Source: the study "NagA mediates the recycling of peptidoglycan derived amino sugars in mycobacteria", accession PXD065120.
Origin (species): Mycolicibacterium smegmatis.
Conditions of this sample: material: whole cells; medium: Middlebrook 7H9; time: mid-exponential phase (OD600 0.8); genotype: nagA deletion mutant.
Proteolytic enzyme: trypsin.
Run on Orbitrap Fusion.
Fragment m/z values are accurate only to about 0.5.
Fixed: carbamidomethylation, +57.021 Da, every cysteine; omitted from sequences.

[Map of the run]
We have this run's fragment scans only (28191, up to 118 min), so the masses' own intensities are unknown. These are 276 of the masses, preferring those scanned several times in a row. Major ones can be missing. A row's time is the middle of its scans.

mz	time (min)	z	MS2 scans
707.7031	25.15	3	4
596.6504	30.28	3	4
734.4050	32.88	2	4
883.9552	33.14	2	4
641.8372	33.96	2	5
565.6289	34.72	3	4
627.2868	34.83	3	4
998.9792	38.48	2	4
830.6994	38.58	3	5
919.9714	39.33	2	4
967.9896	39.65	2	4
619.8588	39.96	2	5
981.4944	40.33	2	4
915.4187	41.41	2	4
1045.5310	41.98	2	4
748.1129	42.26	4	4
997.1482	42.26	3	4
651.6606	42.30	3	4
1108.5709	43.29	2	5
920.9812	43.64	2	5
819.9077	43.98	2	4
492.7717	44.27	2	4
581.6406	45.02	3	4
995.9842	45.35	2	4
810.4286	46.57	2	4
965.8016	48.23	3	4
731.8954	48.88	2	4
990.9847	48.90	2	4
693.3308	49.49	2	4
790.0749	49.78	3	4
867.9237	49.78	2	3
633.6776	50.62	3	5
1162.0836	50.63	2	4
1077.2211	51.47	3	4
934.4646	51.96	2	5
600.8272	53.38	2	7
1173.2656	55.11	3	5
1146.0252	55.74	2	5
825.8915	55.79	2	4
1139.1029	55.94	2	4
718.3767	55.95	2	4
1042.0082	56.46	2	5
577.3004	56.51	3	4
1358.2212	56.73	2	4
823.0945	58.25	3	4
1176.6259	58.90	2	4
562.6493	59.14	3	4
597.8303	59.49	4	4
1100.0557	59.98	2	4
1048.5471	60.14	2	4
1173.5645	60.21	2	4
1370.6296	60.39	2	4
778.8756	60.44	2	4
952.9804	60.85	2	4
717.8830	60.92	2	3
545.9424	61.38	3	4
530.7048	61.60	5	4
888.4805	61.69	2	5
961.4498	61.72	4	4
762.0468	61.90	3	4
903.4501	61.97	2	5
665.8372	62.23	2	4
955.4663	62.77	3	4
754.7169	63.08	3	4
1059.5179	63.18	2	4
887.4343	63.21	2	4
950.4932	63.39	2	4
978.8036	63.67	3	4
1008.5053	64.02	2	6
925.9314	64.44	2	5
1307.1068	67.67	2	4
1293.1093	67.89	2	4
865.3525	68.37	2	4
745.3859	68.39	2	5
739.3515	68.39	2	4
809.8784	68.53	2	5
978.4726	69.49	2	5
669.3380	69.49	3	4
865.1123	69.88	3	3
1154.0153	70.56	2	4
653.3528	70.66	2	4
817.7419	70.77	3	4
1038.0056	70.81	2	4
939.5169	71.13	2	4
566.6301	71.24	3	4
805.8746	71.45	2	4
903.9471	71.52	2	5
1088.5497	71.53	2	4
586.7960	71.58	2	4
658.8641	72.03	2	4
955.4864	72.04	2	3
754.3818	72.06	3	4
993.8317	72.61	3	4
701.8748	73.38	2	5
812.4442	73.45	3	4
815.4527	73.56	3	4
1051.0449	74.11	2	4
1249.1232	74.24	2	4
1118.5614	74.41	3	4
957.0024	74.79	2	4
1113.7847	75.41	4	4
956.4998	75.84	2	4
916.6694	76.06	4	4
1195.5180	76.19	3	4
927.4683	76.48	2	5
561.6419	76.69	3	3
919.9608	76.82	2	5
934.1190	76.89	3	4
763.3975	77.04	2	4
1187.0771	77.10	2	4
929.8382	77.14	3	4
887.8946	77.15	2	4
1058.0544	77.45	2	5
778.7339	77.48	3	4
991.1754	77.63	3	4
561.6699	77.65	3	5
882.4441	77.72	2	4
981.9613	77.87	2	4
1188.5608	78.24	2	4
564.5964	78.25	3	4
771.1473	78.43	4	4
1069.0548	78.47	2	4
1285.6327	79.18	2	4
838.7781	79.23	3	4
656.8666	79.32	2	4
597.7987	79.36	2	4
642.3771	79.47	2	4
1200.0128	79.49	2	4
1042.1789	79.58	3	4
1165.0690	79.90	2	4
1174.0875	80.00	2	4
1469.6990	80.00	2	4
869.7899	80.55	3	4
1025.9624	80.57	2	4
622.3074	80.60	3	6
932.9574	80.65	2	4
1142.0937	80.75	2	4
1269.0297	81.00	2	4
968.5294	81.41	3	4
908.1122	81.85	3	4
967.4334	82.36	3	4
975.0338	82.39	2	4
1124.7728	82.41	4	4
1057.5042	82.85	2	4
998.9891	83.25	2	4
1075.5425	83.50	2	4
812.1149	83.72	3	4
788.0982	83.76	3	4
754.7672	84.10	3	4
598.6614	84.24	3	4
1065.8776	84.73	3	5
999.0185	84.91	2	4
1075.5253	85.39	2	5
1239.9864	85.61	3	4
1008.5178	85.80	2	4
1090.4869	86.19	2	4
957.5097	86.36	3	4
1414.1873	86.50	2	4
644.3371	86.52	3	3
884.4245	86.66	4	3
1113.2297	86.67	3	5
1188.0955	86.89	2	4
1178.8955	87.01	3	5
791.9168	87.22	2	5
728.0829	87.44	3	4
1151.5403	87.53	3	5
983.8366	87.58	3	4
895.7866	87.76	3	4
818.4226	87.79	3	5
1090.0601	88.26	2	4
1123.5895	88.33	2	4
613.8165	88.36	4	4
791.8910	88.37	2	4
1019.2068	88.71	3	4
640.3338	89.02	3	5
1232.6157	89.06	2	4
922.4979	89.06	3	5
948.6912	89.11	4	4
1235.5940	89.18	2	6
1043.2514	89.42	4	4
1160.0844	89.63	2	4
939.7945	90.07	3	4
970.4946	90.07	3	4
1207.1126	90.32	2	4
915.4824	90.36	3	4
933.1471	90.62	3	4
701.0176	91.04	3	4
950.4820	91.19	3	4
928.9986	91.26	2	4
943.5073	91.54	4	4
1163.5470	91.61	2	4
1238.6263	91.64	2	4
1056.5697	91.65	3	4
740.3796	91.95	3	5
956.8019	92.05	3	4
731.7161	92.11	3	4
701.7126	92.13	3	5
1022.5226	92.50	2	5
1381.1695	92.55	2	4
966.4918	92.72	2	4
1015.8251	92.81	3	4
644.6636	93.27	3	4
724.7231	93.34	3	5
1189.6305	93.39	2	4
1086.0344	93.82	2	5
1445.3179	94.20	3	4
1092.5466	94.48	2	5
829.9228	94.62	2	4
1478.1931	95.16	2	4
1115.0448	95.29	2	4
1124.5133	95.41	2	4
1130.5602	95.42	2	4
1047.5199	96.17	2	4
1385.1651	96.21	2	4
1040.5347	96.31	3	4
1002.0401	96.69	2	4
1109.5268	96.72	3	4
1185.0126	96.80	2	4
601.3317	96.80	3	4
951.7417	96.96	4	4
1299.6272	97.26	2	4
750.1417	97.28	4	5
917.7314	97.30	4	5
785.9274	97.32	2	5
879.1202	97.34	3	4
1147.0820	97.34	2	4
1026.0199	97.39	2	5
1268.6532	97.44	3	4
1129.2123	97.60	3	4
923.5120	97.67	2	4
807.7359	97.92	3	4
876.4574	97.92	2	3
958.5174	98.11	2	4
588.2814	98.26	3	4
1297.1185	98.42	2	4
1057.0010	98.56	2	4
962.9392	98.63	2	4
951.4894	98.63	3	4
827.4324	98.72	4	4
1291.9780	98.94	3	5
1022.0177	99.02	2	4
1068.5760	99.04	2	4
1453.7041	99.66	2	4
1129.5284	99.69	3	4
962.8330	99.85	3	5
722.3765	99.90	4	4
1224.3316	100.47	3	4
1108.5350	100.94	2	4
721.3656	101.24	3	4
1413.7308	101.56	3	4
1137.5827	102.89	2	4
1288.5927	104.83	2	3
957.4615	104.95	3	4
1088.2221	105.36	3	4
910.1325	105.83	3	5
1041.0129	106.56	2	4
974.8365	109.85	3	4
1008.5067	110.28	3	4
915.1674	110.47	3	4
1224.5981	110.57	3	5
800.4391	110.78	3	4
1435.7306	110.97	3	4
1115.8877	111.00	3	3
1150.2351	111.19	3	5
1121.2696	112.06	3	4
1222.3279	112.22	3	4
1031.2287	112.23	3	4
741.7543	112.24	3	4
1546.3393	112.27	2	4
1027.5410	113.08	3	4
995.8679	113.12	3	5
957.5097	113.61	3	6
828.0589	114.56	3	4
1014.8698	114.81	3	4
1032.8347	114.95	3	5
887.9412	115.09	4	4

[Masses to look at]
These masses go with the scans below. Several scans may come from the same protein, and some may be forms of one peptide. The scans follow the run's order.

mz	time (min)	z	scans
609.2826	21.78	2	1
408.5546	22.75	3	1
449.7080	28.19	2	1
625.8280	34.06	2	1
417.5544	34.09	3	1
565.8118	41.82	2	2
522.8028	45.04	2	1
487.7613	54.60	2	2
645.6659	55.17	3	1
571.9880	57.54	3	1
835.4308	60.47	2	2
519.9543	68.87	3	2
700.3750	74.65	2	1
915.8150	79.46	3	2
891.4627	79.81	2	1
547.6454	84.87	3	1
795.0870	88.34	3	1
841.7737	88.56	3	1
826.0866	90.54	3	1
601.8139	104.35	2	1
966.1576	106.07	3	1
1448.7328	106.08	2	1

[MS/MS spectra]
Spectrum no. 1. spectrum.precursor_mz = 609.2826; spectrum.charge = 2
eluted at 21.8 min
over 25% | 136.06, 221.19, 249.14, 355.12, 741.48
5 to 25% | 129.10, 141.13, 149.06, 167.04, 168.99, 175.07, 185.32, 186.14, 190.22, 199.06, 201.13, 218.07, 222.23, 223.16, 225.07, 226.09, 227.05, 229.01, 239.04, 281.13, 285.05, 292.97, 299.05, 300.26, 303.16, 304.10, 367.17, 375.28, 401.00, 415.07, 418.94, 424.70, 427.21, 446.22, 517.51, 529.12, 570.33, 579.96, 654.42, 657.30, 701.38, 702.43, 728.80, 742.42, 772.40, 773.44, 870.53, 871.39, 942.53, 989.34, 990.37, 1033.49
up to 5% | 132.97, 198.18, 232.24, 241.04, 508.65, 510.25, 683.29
Assigned peaks: 175.07 (y(1)), 201.13 (a(2)), 229.01 (b(2)), 303.16 (y(2)), 446.22 (b(4)), 683.29 (y(6)-H2O), 701.38 (y(6)), 772.40 (y(7)), 773.44 (y(7)+i), 989.34 (y(9)), 990.37 (y(9)+i)
Putative IDs:
1. LDGCATPAEQR | highly likely, 90%
Protein: TatD-related deoxyribonuclease (tatD, I7G7N5)

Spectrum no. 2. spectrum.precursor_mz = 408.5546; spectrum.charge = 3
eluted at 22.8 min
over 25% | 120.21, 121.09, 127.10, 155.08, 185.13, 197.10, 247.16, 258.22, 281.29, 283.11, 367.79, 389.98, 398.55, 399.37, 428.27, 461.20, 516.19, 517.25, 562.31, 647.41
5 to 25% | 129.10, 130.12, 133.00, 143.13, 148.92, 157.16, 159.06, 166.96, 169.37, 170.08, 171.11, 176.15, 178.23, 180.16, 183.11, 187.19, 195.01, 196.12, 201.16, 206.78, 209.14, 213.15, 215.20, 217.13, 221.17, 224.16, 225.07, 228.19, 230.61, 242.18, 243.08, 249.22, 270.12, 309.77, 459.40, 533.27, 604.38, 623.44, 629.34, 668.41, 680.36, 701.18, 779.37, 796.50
Assigned peaks: 157.16 (y(1)-H2O), 185.13 (a(2)), 213.15 (b(2)), 398.55 (y(6)²⁺), 428.27 (b(4)), 668.41 (y(5)), 796.50 (y(6))
Putative IDs:
1. LVTNQLNHER | less likely, 25%
2. anything else | more likely than not, 75%
Protein: Acyl-CoA dehydrogenase (MSMEG_5906, A0R4P4), if the peptide is right

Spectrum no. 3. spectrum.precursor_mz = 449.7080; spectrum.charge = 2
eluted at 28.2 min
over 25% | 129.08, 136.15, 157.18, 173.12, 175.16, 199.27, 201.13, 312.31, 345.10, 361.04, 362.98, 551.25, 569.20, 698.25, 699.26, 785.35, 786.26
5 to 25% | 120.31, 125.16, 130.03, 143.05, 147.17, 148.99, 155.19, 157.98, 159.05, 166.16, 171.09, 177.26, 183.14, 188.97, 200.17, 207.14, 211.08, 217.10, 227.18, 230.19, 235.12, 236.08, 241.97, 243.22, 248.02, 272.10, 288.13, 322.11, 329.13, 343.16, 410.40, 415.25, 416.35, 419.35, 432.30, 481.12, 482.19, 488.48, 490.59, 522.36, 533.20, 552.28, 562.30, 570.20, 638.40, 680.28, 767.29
Assigned peaks: 166.16 (y(1)), 173.12 (a(2)), 183.14 (b(2)-H2O), 201.13 (b(2)), 322.11 (y(2)), 482.19 (y(3)), 551.25 (y(4)-H2O), 569.20 (y(4)), 570.20 (y(4)+i), 680.28 (y(5)-H2O), 698.25 (y(5)), 767.29 (y(6)-H2O), 785.35 (y(6)), 786.26 (y(6)+i)
Putative IDs:
1. LSESCRF | almost certain, 99%
Protein: TatD-related deoxyribonuclease (tatD, I7G7N5)

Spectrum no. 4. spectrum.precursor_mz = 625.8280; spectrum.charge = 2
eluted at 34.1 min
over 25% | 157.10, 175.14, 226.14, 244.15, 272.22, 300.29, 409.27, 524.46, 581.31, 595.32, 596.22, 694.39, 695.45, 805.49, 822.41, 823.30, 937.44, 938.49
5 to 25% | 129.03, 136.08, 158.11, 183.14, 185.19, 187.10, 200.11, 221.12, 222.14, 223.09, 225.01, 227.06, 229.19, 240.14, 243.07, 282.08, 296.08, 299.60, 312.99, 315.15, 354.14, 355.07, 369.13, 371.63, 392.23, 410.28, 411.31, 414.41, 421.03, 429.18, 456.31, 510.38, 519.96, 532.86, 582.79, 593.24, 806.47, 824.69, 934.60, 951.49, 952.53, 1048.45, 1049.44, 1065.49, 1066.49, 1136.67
Assigned peaks: 157.10 (y(1)-H2O), 175.14 (y(1)), 187.10 (b(2)), 272.22 (y(2)), 282.08 (b(3)-H2O), 300.29 (b(3)), 392.23 (y(3)-NH3), 409.27 (y(3)), 410.28 (y(3)+i), 429.18 (b(4)), 510.38 (y(4)), 532.86 (y(9)²⁺), 581.31 (y(5)), 694.39 (y(6)), 695.45 (y(6)+i), 822.41 (y(7)), 823.30 (y(7)+i), 951.49 (y(8)), 952.53 (y(8)+i)
Putative IDs:
1. ADLEQLATHPR | almost certain, 99%
Protein: TatD-related deoxyribonuclease (tatD, I7G7N5)

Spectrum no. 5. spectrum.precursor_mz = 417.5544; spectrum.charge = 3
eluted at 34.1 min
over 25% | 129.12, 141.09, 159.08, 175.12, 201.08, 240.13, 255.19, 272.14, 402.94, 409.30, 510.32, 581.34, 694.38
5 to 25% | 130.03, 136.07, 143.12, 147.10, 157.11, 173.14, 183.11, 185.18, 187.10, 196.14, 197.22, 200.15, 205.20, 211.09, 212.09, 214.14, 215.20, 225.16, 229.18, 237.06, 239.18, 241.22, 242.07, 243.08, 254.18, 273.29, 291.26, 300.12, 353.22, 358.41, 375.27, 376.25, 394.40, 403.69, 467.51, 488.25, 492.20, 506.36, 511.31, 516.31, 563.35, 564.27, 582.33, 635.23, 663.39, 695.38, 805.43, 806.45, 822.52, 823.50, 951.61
The same neutral mass as scan 4, at another charge and at about the same time. Recurring here: scan 4's b(3), y(1), y(3), y(4), y(5), y(6), y(7) and y(8).
Assigned peaks: 157.11 (y(1)-H2O), 159.08 (a(2)), 175.12 (y(1)), 187.10 (b(2)), 205.20 (y(3)²⁺), 254.18 (y(2)-H2O), 255.19 (y(2)-NH3), 272.14 (y(2) or a(3)), 291.26 (y(5)²⁺), 300.12 (b(3)), 402.94 (y(7)-H2O²⁺), 409.30 (y(3)), 467.51 (y(8)-H2O²⁺), 492.20 (y(4)-H2O), 510.32 (y(4)), 511.31 (y(4)+i), 563.35 (y(5)-H2O), 564.27 (y(5)-NH3), 581.34 (y(5)), 582.33 (y(5)+i), 694.38 (y(6)), 695.38 (y(6)+i), 805.43 (y(7)-NH3), 822.52 (y(7)), 823.50 (y(7)+i), 951.61 (y(8))
Putative IDs:
1. ADLEQLATHPR | almost certain, 99%
Protein: TatD-related deoxyribonuclease (tatD, I7G7N5)

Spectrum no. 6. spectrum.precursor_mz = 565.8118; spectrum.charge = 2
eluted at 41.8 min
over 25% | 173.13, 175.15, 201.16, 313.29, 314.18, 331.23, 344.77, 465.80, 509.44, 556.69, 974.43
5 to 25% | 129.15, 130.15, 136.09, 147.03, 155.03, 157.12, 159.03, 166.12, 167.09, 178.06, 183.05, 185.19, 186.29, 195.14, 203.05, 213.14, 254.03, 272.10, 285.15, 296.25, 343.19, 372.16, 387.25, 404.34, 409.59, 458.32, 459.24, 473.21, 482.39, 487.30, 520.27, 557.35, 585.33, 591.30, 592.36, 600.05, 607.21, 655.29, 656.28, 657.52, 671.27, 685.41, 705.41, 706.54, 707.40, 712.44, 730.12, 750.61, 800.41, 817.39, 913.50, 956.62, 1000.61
Assigned peaks: 157.12 (y(1)-H2O), 173.13 (a(2)), 175.15 (y(1)), 183.05 (b(2)-H2O), 201.16 (b(2)), 296.25 (b(3)-H2O), 313.29 (y(2)-H2O), 331.23 (y(2)), 344.77 (y(5)²⁺), 465.80 (y(7)²⁺), 509.44 (y(8)²⁺), 556.69 (precursor-H2O²⁺), 685.41 (b(6)), 800.41 (b(7)), 817.39 (y(6)), 913.50 (y(7)-NH3), 956.62 (b(8))
Putative IDs:
1. LSLEELDRR | almost certain, 99%
Protein: Fumarate hydratase class II (fumC, A0R2U8)

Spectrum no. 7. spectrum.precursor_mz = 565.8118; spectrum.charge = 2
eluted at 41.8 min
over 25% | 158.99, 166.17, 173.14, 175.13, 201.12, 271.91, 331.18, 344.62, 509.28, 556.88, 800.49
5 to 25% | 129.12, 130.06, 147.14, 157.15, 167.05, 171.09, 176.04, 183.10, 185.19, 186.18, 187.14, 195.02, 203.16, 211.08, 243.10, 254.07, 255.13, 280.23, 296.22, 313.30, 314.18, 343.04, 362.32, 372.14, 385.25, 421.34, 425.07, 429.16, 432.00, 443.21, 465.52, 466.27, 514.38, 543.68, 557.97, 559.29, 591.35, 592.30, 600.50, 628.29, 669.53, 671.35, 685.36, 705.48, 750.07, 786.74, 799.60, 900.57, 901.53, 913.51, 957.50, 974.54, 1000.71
The same precursor as scan 6 and at about the same time. Shared peaks include that scan's b(2), b(6), b(7), y(1), y(2), y(5)²⁺ and y(8)²⁺.
Assigned peaks: 173.14 (a(2)), 175.13 (y(1)), 183.10 (b(2)-H2O), 201.12 (b(2)), 280.23 (y(4)²⁺), 296.22 (b(3)-H2O), 314.18 (b(3)), 331.18 (y(2)), 344.62 (y(5)²⁺), 429.16 (y(3)-NH3), 443.21 (b(4)), 509.28 (y(8)²⁺), 556.88 (precursor-H2O²⁺), 559.29 (y(4)), 671.35 (y(5)-NH3), 685.36 (b(6)), 800.49 (b(7)), 913.51 (y(7)-NH3)
Putative IDs:
1. LSLEELDRR | almost certain, 99%
Protein: Fumarate hydratase class II (fumC, A0R2U8)

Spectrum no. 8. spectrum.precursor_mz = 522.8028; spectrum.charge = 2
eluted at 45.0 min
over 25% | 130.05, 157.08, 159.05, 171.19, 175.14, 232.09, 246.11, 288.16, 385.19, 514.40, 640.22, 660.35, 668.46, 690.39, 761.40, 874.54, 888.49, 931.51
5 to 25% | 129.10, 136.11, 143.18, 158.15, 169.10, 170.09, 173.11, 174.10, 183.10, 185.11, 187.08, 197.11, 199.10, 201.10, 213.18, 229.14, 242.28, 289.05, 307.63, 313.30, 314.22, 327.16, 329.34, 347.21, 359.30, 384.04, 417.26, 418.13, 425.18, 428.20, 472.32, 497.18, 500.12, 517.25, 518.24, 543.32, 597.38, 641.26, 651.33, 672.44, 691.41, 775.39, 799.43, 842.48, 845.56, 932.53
Assigned peaks: 129.10 (a(1)), 157.08 (y(1)-H2O), 175.14 (y(1)), 229.14 (y(2)-NH3), 242.28 (a(2)), 246.11 (y(2)), 385.19 (b(3)), 597.38 (b(5)), 651.33 (b(6)-NH3), 660.35 (y(6)), 668.46 (b(6)), 775.39 (y(7)), 799.43 (b(7)), 842.48 (a(8)), 888.49 (y(8))
Putative IDs:
1. RLDVLAMAR | almost certain, 99%
Protein: Fumarate hydratase class II (fumC, A0R2U8)

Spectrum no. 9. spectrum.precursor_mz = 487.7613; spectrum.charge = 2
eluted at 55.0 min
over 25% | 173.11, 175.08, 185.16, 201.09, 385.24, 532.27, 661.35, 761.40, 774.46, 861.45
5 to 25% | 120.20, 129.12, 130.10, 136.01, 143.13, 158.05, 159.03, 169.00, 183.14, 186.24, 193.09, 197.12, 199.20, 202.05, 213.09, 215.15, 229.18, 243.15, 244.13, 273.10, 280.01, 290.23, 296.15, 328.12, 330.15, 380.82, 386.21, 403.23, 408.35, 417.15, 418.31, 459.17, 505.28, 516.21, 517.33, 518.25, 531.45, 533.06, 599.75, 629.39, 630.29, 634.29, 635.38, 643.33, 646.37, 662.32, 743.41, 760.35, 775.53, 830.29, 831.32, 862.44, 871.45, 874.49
Relative to scan 6, this peptide measures about 156.10 Da lighter. Shared peaks include scan 6's b(2) and y(1). Shifted by that mass: scan 6's y(6) to 661.35 (y(5) here).
Assigned peaks: 158.05 (y(1)-NH3), 173.11 (a(2)), 175.08 (y(1)), 183.14 (b(2)-H2O), 201.09 (b(2)), 273.10 (y(2)-NH3), 290.23 (y(2)), 296.15 (b(3)-H2O), 385.24 (y(3)-H2O), 403.23 (y(3)), 532.27 (y(4)), 643.33 (y(5)-H2O), 661.35 (y(5)), 662.32 (y(5)+i), 774.46 (y(6)), 775.53 (y(6)+i), 861.45 (y(7)), 862.44 (y(7)+i)
Putative IDs:
1. LSLEELDR | almost certain, 99%
Protein: Fumarate hydratase class II (fumC, A0R2U8)

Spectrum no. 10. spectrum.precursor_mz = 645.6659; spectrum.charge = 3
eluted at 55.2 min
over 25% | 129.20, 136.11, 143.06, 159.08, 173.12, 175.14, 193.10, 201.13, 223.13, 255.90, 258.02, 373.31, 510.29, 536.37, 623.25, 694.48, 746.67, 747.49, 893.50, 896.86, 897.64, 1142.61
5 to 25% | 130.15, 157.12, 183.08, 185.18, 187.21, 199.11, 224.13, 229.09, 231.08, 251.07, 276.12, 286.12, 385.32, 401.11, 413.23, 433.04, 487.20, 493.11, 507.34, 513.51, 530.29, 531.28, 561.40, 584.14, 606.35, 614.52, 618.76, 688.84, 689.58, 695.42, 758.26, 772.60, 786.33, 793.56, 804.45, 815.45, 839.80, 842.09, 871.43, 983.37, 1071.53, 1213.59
Assigned peaks: 143.06 (b(2)), 157.12 (y(1)-H2O), 159.08 (imm W), 175.14 (y(1)), 187.21 (y(3)²⁺), 255.90 (y(4)²⁺), 258.02 (b(3)), 276.12 (y(2)), 373.31 (y(3)), 433.04 (y(8)²⁺), 510.29 (y(4)), 536.37 (b(10)²⁺), 561.40 (y(10)²⁺), 606.35 (y(5)-NH3), 623.25 (y(5)), 688.84 (y(12)²⁺), 694.48 (y(6)), 695.42 (y(6)+i), 746.67 (y(13)²⁺), 793.56 (y(7)), 839.80 (y(15)²⁺), 896.86 (y(16)²⁺), 1071.53 (b(10)), 1142.61 (b(11))
Putative IDs:
1. AADADDRVWAAVALHPTR | almost certain, 99%
Protein: TatD-related deoxyribonuclease (tatD, I7G7N5)

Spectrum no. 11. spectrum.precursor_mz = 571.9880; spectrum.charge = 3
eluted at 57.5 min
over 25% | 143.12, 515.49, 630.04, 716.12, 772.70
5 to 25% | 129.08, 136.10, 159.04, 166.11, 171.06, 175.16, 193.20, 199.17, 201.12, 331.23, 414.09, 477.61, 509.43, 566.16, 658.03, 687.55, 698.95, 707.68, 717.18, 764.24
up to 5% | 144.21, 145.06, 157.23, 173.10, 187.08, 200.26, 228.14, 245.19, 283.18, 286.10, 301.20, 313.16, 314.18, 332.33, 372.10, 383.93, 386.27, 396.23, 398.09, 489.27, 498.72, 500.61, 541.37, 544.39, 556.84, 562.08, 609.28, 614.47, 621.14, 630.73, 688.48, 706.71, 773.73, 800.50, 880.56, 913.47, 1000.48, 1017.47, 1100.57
Against scan 6, the neutral mass is about 583.33 Da heavier. The peaks in common include scan 6's y(1), y(2) and y(8)²⁺.
Assigned peaks: 143.12 (a(2)), 166.11 (y(2)²⁺), 171.06 (b(2)), 175.16 (y(1)), 314.18 (y(2)-NH3), 331.23 (y(2)), 477.61 (y(12)³⁺), 509.43 (y(8)²⁺), 515.49 (y(13)³⁺), 541.37 (y(4)-H2O), 630.04 (y(10)²⁺), 687.55 (y(11)²⁺), 716.12 (y(12)²⁺), 772.70 (y(13)²⁺), 1017.47 (y(8))
Putative IDs:
1. GLIGDKLSLEELDRR | almost certain, 99%
Protein: Fumarate hydratase class II (fumC, A0R2U8)

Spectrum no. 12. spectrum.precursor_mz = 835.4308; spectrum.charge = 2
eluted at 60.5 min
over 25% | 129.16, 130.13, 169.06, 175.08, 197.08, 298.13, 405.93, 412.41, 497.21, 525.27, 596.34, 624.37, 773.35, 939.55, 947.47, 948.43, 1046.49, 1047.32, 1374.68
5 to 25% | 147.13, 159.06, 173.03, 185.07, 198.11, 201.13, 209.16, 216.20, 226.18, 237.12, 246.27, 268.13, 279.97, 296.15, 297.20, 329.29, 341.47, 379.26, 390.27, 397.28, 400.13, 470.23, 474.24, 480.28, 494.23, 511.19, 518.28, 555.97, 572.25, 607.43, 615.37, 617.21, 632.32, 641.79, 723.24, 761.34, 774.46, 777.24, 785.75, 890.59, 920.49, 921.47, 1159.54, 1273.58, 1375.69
Assigned peaks: 129.16 (y(1)-H2O), 147.13 (y(1)), 159.06 (imm W), 169.06 (a(2)), 197.08 (b(2)), 268.13 (a(3)), 296.15 (b(3)), 379.26 (b(4)-H2O), 390.27 (y(3)), 397.28 (b(4)), 474.24 (y(8)²⁺), 494.23 (b(5)-NH3), 511.19 (b(5)), 518.28 (y(4)), 596.34 (a(6)), 607.43 (b(6)-NH3), 615.37 (y(5)-NH3), 624.37 (b(6)), 632.32 (y(5)), 761.34 (y(6)), 947.47 (y(8)), 948.43 (y(8)+i), 1046.49 (y(9)), 1159.54 (y(10)), 1273.58 (y(11)), 1374.68 (y(12)), 1375.69 (y(12)+i)
Putative IDs:
1. VPVTNLVGEENQGWK | almost certain, 99%
Protein: Acyl-CoA dehydrogenase (MSMEG_5906, A0R4P4)

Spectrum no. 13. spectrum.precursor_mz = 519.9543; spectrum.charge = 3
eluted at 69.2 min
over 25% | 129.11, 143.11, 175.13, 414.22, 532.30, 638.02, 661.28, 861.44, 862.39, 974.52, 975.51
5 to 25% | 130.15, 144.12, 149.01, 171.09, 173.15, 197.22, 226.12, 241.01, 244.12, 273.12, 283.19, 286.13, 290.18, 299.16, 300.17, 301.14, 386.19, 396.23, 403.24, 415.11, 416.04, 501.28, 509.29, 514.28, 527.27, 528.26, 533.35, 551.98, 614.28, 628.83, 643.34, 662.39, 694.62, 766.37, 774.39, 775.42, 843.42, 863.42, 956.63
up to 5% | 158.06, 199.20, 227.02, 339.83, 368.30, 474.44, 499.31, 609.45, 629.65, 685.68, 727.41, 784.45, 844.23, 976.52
Relative to scan 11, the neutral mass is about 156.10 Da lighter. The peaks in common include that scan's b(2) and y(1). Shifted by that mass, divided by the ion's charge: scan 11's y(8) to 861.44 (y(7) here), y(10)²⁺ to 551.98 (y(9)²⁺ here), y(11)²⁺ to 609.45 (y(10)²⁺ here), y(12)²⁺ to 638.02 (y(11)²⁺ here), y(13)²⁺ to 694.62 (y(12)²⁺ here).
Assigned peaks: 143.11 (a(2)), 158.06 (y(1)-NH3), 171.09 (b(2)), 175.13 (y(1)), 273.12 (y(2)-NH3), 290.18 (y(2)), 386.19 (y(3)-NH3), 403.24 (y(3)), 532.30 (y(4)), 533.35 (y(4)+i), 551.98 (y(9)²⁺), 609.45 (y(10)²⁺), 628.83 (y(11)-H2O²⁺), 638.02 (y(11)²⁺), 643.34 (y(5)-H2O), 661.28 (y(5)), 662.39 (y(5)+i), 694.62 (y(12)²⁺), 774.39 (y(6)), 775.42 (y(6)+i), 784.45 (b(8)), 843.42 (y(7)-H2O), 844.23 (y(7)-H2O+i), 861.44 (y(7)), 862.39 (y(7)+i), 974.52 (y(8)), 975.51 (y(8)+i)
Putative IDs:
1. GLIGDKLSLEELDR | almost certain, 99%
Protein: Fumarate hydratase class II (fumC, A0R2U8)

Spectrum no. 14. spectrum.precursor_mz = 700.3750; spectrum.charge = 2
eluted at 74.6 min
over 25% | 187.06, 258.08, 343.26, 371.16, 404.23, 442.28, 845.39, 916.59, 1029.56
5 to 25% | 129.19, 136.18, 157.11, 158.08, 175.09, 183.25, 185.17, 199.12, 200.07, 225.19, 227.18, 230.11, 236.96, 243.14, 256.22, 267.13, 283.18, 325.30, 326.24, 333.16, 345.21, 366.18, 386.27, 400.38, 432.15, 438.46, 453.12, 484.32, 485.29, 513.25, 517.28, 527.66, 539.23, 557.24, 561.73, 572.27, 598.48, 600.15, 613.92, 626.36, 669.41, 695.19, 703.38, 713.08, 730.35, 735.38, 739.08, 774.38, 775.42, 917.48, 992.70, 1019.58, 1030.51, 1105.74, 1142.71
Assigned peaks: 129.19 (y(1)-H2O), 187.06 (b(2)), 230.11 (a(3)), 258.08 (b(3)), 333.16 (y(3)), 343.26 (a(4) or y(7)-H2O²⁺), 371.16 (b(4)), 404.23 (y(4)), 484.32 (b(5)), 517.28 (y(5)), 626.36 (b(7)), 669.41 (a(8)), 703.38 (y(7)), 774.38 (y(8)), 775.42 (y(8)+i), 845.39 (y(9)), 916.59 (y(10)), 917.48 (y(10)+i), 1029.56 (y(11)), 1030.51 (y(11)+i), 1142.71 (y(12))
Putative IDs:
1. ADAIIAAAGEIAEGK | almost certain, 99%
Protein: Fumarate hydratase class II (fumC, A0R2U8)

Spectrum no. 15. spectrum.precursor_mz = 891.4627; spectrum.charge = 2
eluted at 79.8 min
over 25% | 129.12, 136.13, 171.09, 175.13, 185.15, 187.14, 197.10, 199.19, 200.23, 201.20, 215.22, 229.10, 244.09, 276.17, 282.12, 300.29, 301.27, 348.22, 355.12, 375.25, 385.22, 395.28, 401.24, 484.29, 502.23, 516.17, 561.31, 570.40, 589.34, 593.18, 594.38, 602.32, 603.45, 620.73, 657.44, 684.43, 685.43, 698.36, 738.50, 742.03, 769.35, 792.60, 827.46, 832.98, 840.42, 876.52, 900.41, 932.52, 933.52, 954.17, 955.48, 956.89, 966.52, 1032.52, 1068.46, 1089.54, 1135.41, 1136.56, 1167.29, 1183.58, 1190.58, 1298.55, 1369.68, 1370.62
Assigned peaks: 171.09 (a(2)), 175.13 (y(1)), 199.19 (b(2)), 276.17 (y(2)), 300.29 (b(3)), 375.25 (y(3)), 395.28 (b(4)-H2O), 484.29 (b(5)), 561.31 (y(4)), 685.43 (y(12)²⁺), 698.36 (y(5)), 742.03 (y(13)²⁺), 769.35 (y(6)), 792.60 (y(14)²⁺), 827.46 (b(8)), 840.42 (y(7)), 955.48 (y(8)), 1068.46 (y(9)), 1183.58 (y(10)), 1298.55 (y(11)), 1369.68 (y(12)), 1370.62 (y(12)+i)
Putative IDs:
1. VVTIADDLDAAHWVTR | almost certain, 99%
Protein: TatD-related deoxyribonuclease (tatD, I7G7N5)

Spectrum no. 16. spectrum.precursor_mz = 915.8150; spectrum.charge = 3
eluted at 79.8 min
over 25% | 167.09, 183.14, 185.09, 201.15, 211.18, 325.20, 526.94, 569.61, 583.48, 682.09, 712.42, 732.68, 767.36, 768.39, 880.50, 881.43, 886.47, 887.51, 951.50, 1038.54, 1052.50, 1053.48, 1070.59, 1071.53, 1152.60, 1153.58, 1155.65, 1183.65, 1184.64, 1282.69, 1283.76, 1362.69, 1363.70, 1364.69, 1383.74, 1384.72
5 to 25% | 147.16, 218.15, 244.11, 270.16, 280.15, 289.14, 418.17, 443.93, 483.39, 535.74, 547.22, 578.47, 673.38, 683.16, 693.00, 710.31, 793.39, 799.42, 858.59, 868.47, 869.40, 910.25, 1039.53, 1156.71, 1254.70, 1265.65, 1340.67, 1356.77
Assigned peaks: 147.16 (y(1)), 218.15 (y(2)), 270.16 (b(2)), 289.14 (y(3)), 418.17 (y(4)), 443.93 (b(8)²⁺), 535.74 (b(10)²⁺), 547.22 (y(5)), 682.09 (y(13)²⁺), 710.31 (y(6)), 712.42 (b(6)), 732.68 (y(14)²⁺), 767.36 (y(7)), 768.39 (y(7)+i), 799.42 (b(7)), 868.47 (b(8)-H2O), 880.50 (y(8)), 881.43 (y(8)+i), 886.47 (b(8)), 887.51 (b(8)+i), 951.50 (y(9)), 1038.54 (y(10)), 1039.53 (y(10)+i), 1070.59 (b(10)), 1071.53 (b(10)+i), 1152.60 (y(11)), 1153.58 (y(11)+i), 1155.65 (b(22)-H2O²⁺ or a(11)), 1183.65 (b(11)), 1184.64 (b(11)+i), 1254.70 (a(12)), 1265.65 (y(12)), 1282.69 (b(12)), 1283.76 (b(12)+i), 1362.69 (y(13)), 1363.70 (y(13)+i), 1383.74 (b(13)), 1384.72 (b(13)+i)
Putative IDs:
1. LRELAESSPSIVTPLNSAIGYEEAAK | almost certain, 99%
Protein: Fumarate hydratase class II (fumC, A0R2U8)

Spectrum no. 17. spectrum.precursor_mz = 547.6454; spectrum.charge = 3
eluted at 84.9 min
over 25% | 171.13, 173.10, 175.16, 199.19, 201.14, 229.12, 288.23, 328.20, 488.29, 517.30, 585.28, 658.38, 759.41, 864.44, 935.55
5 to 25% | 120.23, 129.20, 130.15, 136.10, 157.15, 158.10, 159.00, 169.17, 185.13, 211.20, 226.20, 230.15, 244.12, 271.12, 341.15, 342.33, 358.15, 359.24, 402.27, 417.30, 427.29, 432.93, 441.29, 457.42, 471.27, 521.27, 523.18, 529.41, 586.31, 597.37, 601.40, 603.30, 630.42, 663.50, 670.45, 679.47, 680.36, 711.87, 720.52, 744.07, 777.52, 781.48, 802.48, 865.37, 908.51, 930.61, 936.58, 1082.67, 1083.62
Assigned peaks: 157.15 (y(1)-H2O), 171.13 (a(2)), 175.16 (y(1)), 199.19 (b(2)), 288.23 (y(2)), 328.20 (b(3)), 417.30 (y(3)), 427.29 (b(4)), 432.93 (b(8)-H2O²⁺), 471.27 (y(4)-NH3), 488.29 (y(4)), 521.27 (b(10)²⁺), 601.40 (y(5)), 658.38 (y(6)), 759.41 (y(7))
Putative IDs:
1. VVEVLVNETGLAELR | almost certain, 99%
Protein: Fumarate hydratase class II (fumC, A0R2U8)

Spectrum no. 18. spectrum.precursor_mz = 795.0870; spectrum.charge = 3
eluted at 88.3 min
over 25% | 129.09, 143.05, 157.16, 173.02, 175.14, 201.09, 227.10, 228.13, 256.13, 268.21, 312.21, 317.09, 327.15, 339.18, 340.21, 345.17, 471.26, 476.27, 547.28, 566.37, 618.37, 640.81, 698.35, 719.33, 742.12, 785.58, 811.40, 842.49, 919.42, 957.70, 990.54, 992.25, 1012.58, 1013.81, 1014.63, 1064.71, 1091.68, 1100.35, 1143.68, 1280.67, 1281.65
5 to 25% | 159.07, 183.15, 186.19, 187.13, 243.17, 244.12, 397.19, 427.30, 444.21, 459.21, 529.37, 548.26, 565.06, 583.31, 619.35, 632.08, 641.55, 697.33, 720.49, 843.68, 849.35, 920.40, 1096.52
Assigned peaks: 157.16 (a(2) or y(1)-H2O), 175.14 (y(1)), 256.13 (b(3)), 339.18 (b(4)-H2O), 459.21 (y(4)-NH3), 476.27 (y(4)), 529.37 (y(5)-H2O), 547.28 (y(5)), 548.26 (y(5)+i), 583.31 (b(6)), 618.37 (y(6)), 619.35 (y(6)+i), 632.08 (b(12)-H2O²⁺), 640.81 (b(12)²⁺), 697.33 (b(13)²⁺), 698.35 (b(7)), 719.33 (y(7)), 720.49 (y(7)+i), 919.42 (y(9)), 920.40 (y(9)+i), 957.70 (y(18)²⁺), 990.54 (y(10)), 1013.81 (y(19)²⁺), 1064.71 (y(20)²⁺), 1100.35 (y(21)²⁺), 1280.67 (b(12)), 1281.65 (b(12)+i)
Putative IDs:
1. ALATLLDRPAEEIAAETAATAER | almost certain, 99%
Protein: TatD-related deoxyribonuclease (tatD, I7G7N5)

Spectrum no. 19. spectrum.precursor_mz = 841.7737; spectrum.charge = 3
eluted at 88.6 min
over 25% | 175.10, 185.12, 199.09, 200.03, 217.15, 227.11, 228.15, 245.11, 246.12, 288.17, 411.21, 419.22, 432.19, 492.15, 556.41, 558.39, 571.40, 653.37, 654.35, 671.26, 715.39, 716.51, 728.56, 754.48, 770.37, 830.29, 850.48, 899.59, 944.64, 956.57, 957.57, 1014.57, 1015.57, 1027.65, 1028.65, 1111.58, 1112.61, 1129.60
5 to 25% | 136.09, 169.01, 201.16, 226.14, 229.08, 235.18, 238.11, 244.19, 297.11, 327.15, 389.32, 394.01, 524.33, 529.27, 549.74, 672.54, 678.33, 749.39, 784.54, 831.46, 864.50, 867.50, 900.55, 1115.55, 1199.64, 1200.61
Assigned peaks: 175.10 (y(1)), 199.09 (a(2)), 227.11 (b(2)), 327.15 (y(5)²⁺), 419.22 (y(3)), 556.41 (y(4) or y(9)²⁺), 653.37 (y(5)), 654.35 (y(5)+i), 671.26 (b(12)²⁺), 672.54 (y(17)³⁺), 754.48 (y(6)), 784.54 (b(7)), 850.48 (y(7)-NH3), 867.50 (y(7)), 1014.57 (y(8)), 1111.58 (y(9))
Putative IDs:
1. LIPQGQM(+15.99)LVETDAPFLTPHPFR | highly likely, 90%
Protein: TatD-related deoxyribonuclease (tatD, I7G7N5)

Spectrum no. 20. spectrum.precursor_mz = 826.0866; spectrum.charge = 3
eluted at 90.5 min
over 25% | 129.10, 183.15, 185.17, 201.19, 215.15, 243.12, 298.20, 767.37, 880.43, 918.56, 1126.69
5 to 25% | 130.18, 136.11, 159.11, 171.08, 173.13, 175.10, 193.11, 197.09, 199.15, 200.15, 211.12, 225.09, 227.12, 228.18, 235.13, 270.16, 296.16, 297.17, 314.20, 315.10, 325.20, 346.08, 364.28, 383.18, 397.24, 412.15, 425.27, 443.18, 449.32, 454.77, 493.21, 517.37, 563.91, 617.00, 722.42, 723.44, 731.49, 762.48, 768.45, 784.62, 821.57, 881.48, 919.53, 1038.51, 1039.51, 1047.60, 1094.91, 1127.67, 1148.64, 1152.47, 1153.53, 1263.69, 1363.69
Against scan 16, this peptide measures about 269.19 Da lighter. The peaks in common include that scan's y(7), y(8), y(10) and y(11). Shifted by that mass: that scan's b(6) to 443.18 (b(4) here).
Assigned peaks: 129.10 (y(1)-H2O), 136.11 (imm Y), 201.19 (y(2)-NH3), 215.15 (a(2)), 225.09 (b(2)-H2O), 243.12 (b(2)), 296.16 (b(3)-H2O), 314.20 (b(3)), 425.27 (b(4)-H2O), 443.18 (b(4)), 767.37 (y(7)), 768.45 (y(7)+i), 880.43 (y(8)), 881.48 (y(8)+i), 1038.51 (y(10)), 1039.51 (y(10)+i), 1152.47 (y(11))
Putative IDs:
1. ELAESSPSIVTPLNSAIGYEEAAK | highly likely, 90%
Protein: Fumarate hydratase class II (fumC, A0R2U8)

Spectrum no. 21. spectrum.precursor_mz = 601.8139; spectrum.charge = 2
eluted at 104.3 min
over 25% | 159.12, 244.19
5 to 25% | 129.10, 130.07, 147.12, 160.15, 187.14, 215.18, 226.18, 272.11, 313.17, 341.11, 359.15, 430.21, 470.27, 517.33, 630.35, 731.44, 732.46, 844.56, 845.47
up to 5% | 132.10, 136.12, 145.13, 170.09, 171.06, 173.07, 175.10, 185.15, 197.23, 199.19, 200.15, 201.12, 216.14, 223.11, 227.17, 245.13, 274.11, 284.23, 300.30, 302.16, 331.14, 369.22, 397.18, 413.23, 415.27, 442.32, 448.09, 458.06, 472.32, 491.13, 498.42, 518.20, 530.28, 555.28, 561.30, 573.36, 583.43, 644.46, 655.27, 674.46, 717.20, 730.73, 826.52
Assigned peaks: 129.10 (y(1)-H2O), 130.07 (y(1)-NH3), 145.13 (a(2)), 147.12 (y(1)), 159.12 (imm W), 173.07 (b(2)), 226.18 (y(2)-H2O), 244.19 (y(2)), 331.14 (a(3)), 341.11 (b(3)-H2O), 359.15 (b(3)), 413.23 (y(3)-NH3), 430.21 (y(3)), 472.32 (b(4)), 517.33 (y(4)), 518.20 (y(4)+i), 555.28 (b(5)-H2O), 573.36 (b(5)), 630.35 (y(5)), 731.44 (y(6)), 732.46 (y(6)+i), 826.52 (y(7)-H2O), 844.56 (y(7)), 845.47 (y(7)+i)
Putative IDs:
1. DGWLTLSWPK | almost certain, 99%
Protein: Acyl-CoA dehydrogenase (MSMEG_5906, A0R4P4)

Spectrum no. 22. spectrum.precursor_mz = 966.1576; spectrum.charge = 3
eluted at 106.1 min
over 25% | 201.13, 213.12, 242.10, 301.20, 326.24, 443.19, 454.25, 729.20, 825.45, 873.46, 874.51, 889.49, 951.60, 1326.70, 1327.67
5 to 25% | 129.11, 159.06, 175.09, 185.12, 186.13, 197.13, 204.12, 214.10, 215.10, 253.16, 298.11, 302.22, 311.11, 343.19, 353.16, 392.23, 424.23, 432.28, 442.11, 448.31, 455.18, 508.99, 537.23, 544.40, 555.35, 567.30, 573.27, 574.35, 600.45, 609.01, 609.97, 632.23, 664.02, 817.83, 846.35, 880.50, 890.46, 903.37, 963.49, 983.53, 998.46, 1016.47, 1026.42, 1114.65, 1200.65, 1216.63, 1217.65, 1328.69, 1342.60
Assigned peaks: 129.11 (y(1)-H2O), 159.06 (imm W), 186.13 (y(2)-H2O), 204.12 (y(2)), 301.20 (y(3)), 432.28 (y(4)), 632.23 (b(6)), 664.02 (y(13)²⁺), 825.45 (b(16)-H2O²⁺), 846.35 (b(8)), 873.46 (y(9)), 874.51 (y(9)+i), 903.37 (b(9)), 983.53 (y(10)-H2O), 998.46 (b(10)-H2O), 1016.47 (b(10)), 1026.42 (y(20)²⁺), 1114.65 (y(11)), 1216.63 (b(12)), 1326.70 (y(13)), 1327.67 (y(13)+i)
Putative IDs:
1. WM(+15.99)GSGPLTGLAEIQLPDLQPGSSIMPGK | highly likely, 90%
Protein: Fumarate hydratase class II (fumC, A0R2U8)

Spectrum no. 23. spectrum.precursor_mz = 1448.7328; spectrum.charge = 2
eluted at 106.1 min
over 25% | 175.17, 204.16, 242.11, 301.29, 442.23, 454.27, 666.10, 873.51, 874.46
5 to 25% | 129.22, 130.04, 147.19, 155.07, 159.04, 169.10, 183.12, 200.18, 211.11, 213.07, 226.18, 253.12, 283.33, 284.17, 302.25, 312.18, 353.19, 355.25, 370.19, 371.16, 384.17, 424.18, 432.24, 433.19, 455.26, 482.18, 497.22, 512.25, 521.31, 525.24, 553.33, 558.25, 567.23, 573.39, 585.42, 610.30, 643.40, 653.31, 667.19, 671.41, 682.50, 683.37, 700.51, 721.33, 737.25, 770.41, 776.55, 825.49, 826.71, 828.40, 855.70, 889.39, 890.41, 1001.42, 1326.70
The same neutral mass as scan 22, at another charge and at about the same time. The peaks in common include that scan's y(2), y(3), y(4), y(9) and y(13).
Assigned peaks: 129.22 (y(1)-H2O), 147.19 (y(1)), 204.16 (y(2)), 283.33 (y(3)-H2O), 284.17 (y(3)-NH3), 301.29 (y(3)), 432.24 (y(4)), 776.55 (y(8)), 828.40 (b(8)-H2O), 873.51 (y(9)), 1001.42 (y(10)), 1326.70 (y(13))
Putative IDs:
1. WM(+15.99)GSGPLTGLAEIQLPDLQPGSSIMPGK | highly likely, 90%
Protein: Fumarate hydratase class II (fumC, A0R2U8)

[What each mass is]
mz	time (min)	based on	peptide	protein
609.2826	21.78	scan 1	LDGCATPAEQR	tatD
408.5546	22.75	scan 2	LVTNQLNHER (only a guess)	Acyl-CoA dehydrogenase (A0R4P4), if the peptide is right
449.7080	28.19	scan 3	LSESCRF	tatD
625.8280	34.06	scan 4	ADLEQLATHPR	tatD
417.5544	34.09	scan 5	ADLEQLATHPR	tatD
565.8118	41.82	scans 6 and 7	LSLEELDRR	fumC
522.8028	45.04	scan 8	RLDVLAMAR	fumC
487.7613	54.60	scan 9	LSLEELDR	fumC
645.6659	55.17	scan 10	AADADDRVWAAVALHPTR	tatD
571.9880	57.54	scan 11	GLIGDKLSLEELDRR	fumC
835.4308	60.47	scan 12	VPVTNLVGEENQGWK	Acyl-CoA dehydrogenase (A0R4P4)
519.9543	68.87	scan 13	GLIGDKLSLEELDR	fumC
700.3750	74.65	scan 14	ADAIIAAAGEIAEGK	fumC
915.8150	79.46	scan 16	LRELAESSPSIVTPLNSAIGYEEAAK	fumC
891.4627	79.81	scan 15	VVTIADDLDAAHWVTR	tatD
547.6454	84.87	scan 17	VVEVLVNETGLAELR	fumC
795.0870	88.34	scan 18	ALATLLDRPAEEIAAETAATAER	tatD
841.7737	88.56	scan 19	LIPQGQM(+15.99)LVETDAPFLTPHPFR	tatD
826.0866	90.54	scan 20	ELAESSPSIVTPLNSAIGYEEAAK	fumC
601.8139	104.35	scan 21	DGWLTLSWPK	Acyl-CoA dehydrogenase (A0R4P4)
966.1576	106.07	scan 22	WM(+15.99)GSGPLTGLAEIQLPDLQPGSSIMPGK	fumC
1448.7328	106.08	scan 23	WM(+15.99)GSGPLTGLAEIQLPDLQPGSSIMPGK	fumC

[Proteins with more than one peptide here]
- Scans 1, 3, 4, 5, 10, 15, 18 and 19: 7 peptides of TatD-related deoxyribonuclease (tatD, I7G7N5). These scans cover residues 53-86, 96-106, 123-133, 216-237, 252-274 and 278-284 of its 284 residues.
- Scans 6, 7, 8, 9, 11, 13, 14, 16, 17, 20, 22 and 23: 10 peptides of Fumarate hydratase class II (fumC, A0R2U8). These scans cover residues 74-88, 243-257, 295-322, 396-421 and 441-463 of its 468 residues.
- Scans 12 and 21: 2 peptides of Acyl-CoA dehydrogenase (MSMEG_5906, A0R4P4). These scans cover residues 55-64 and 221-235 of its 392 residues. Scan 2 may belong here too.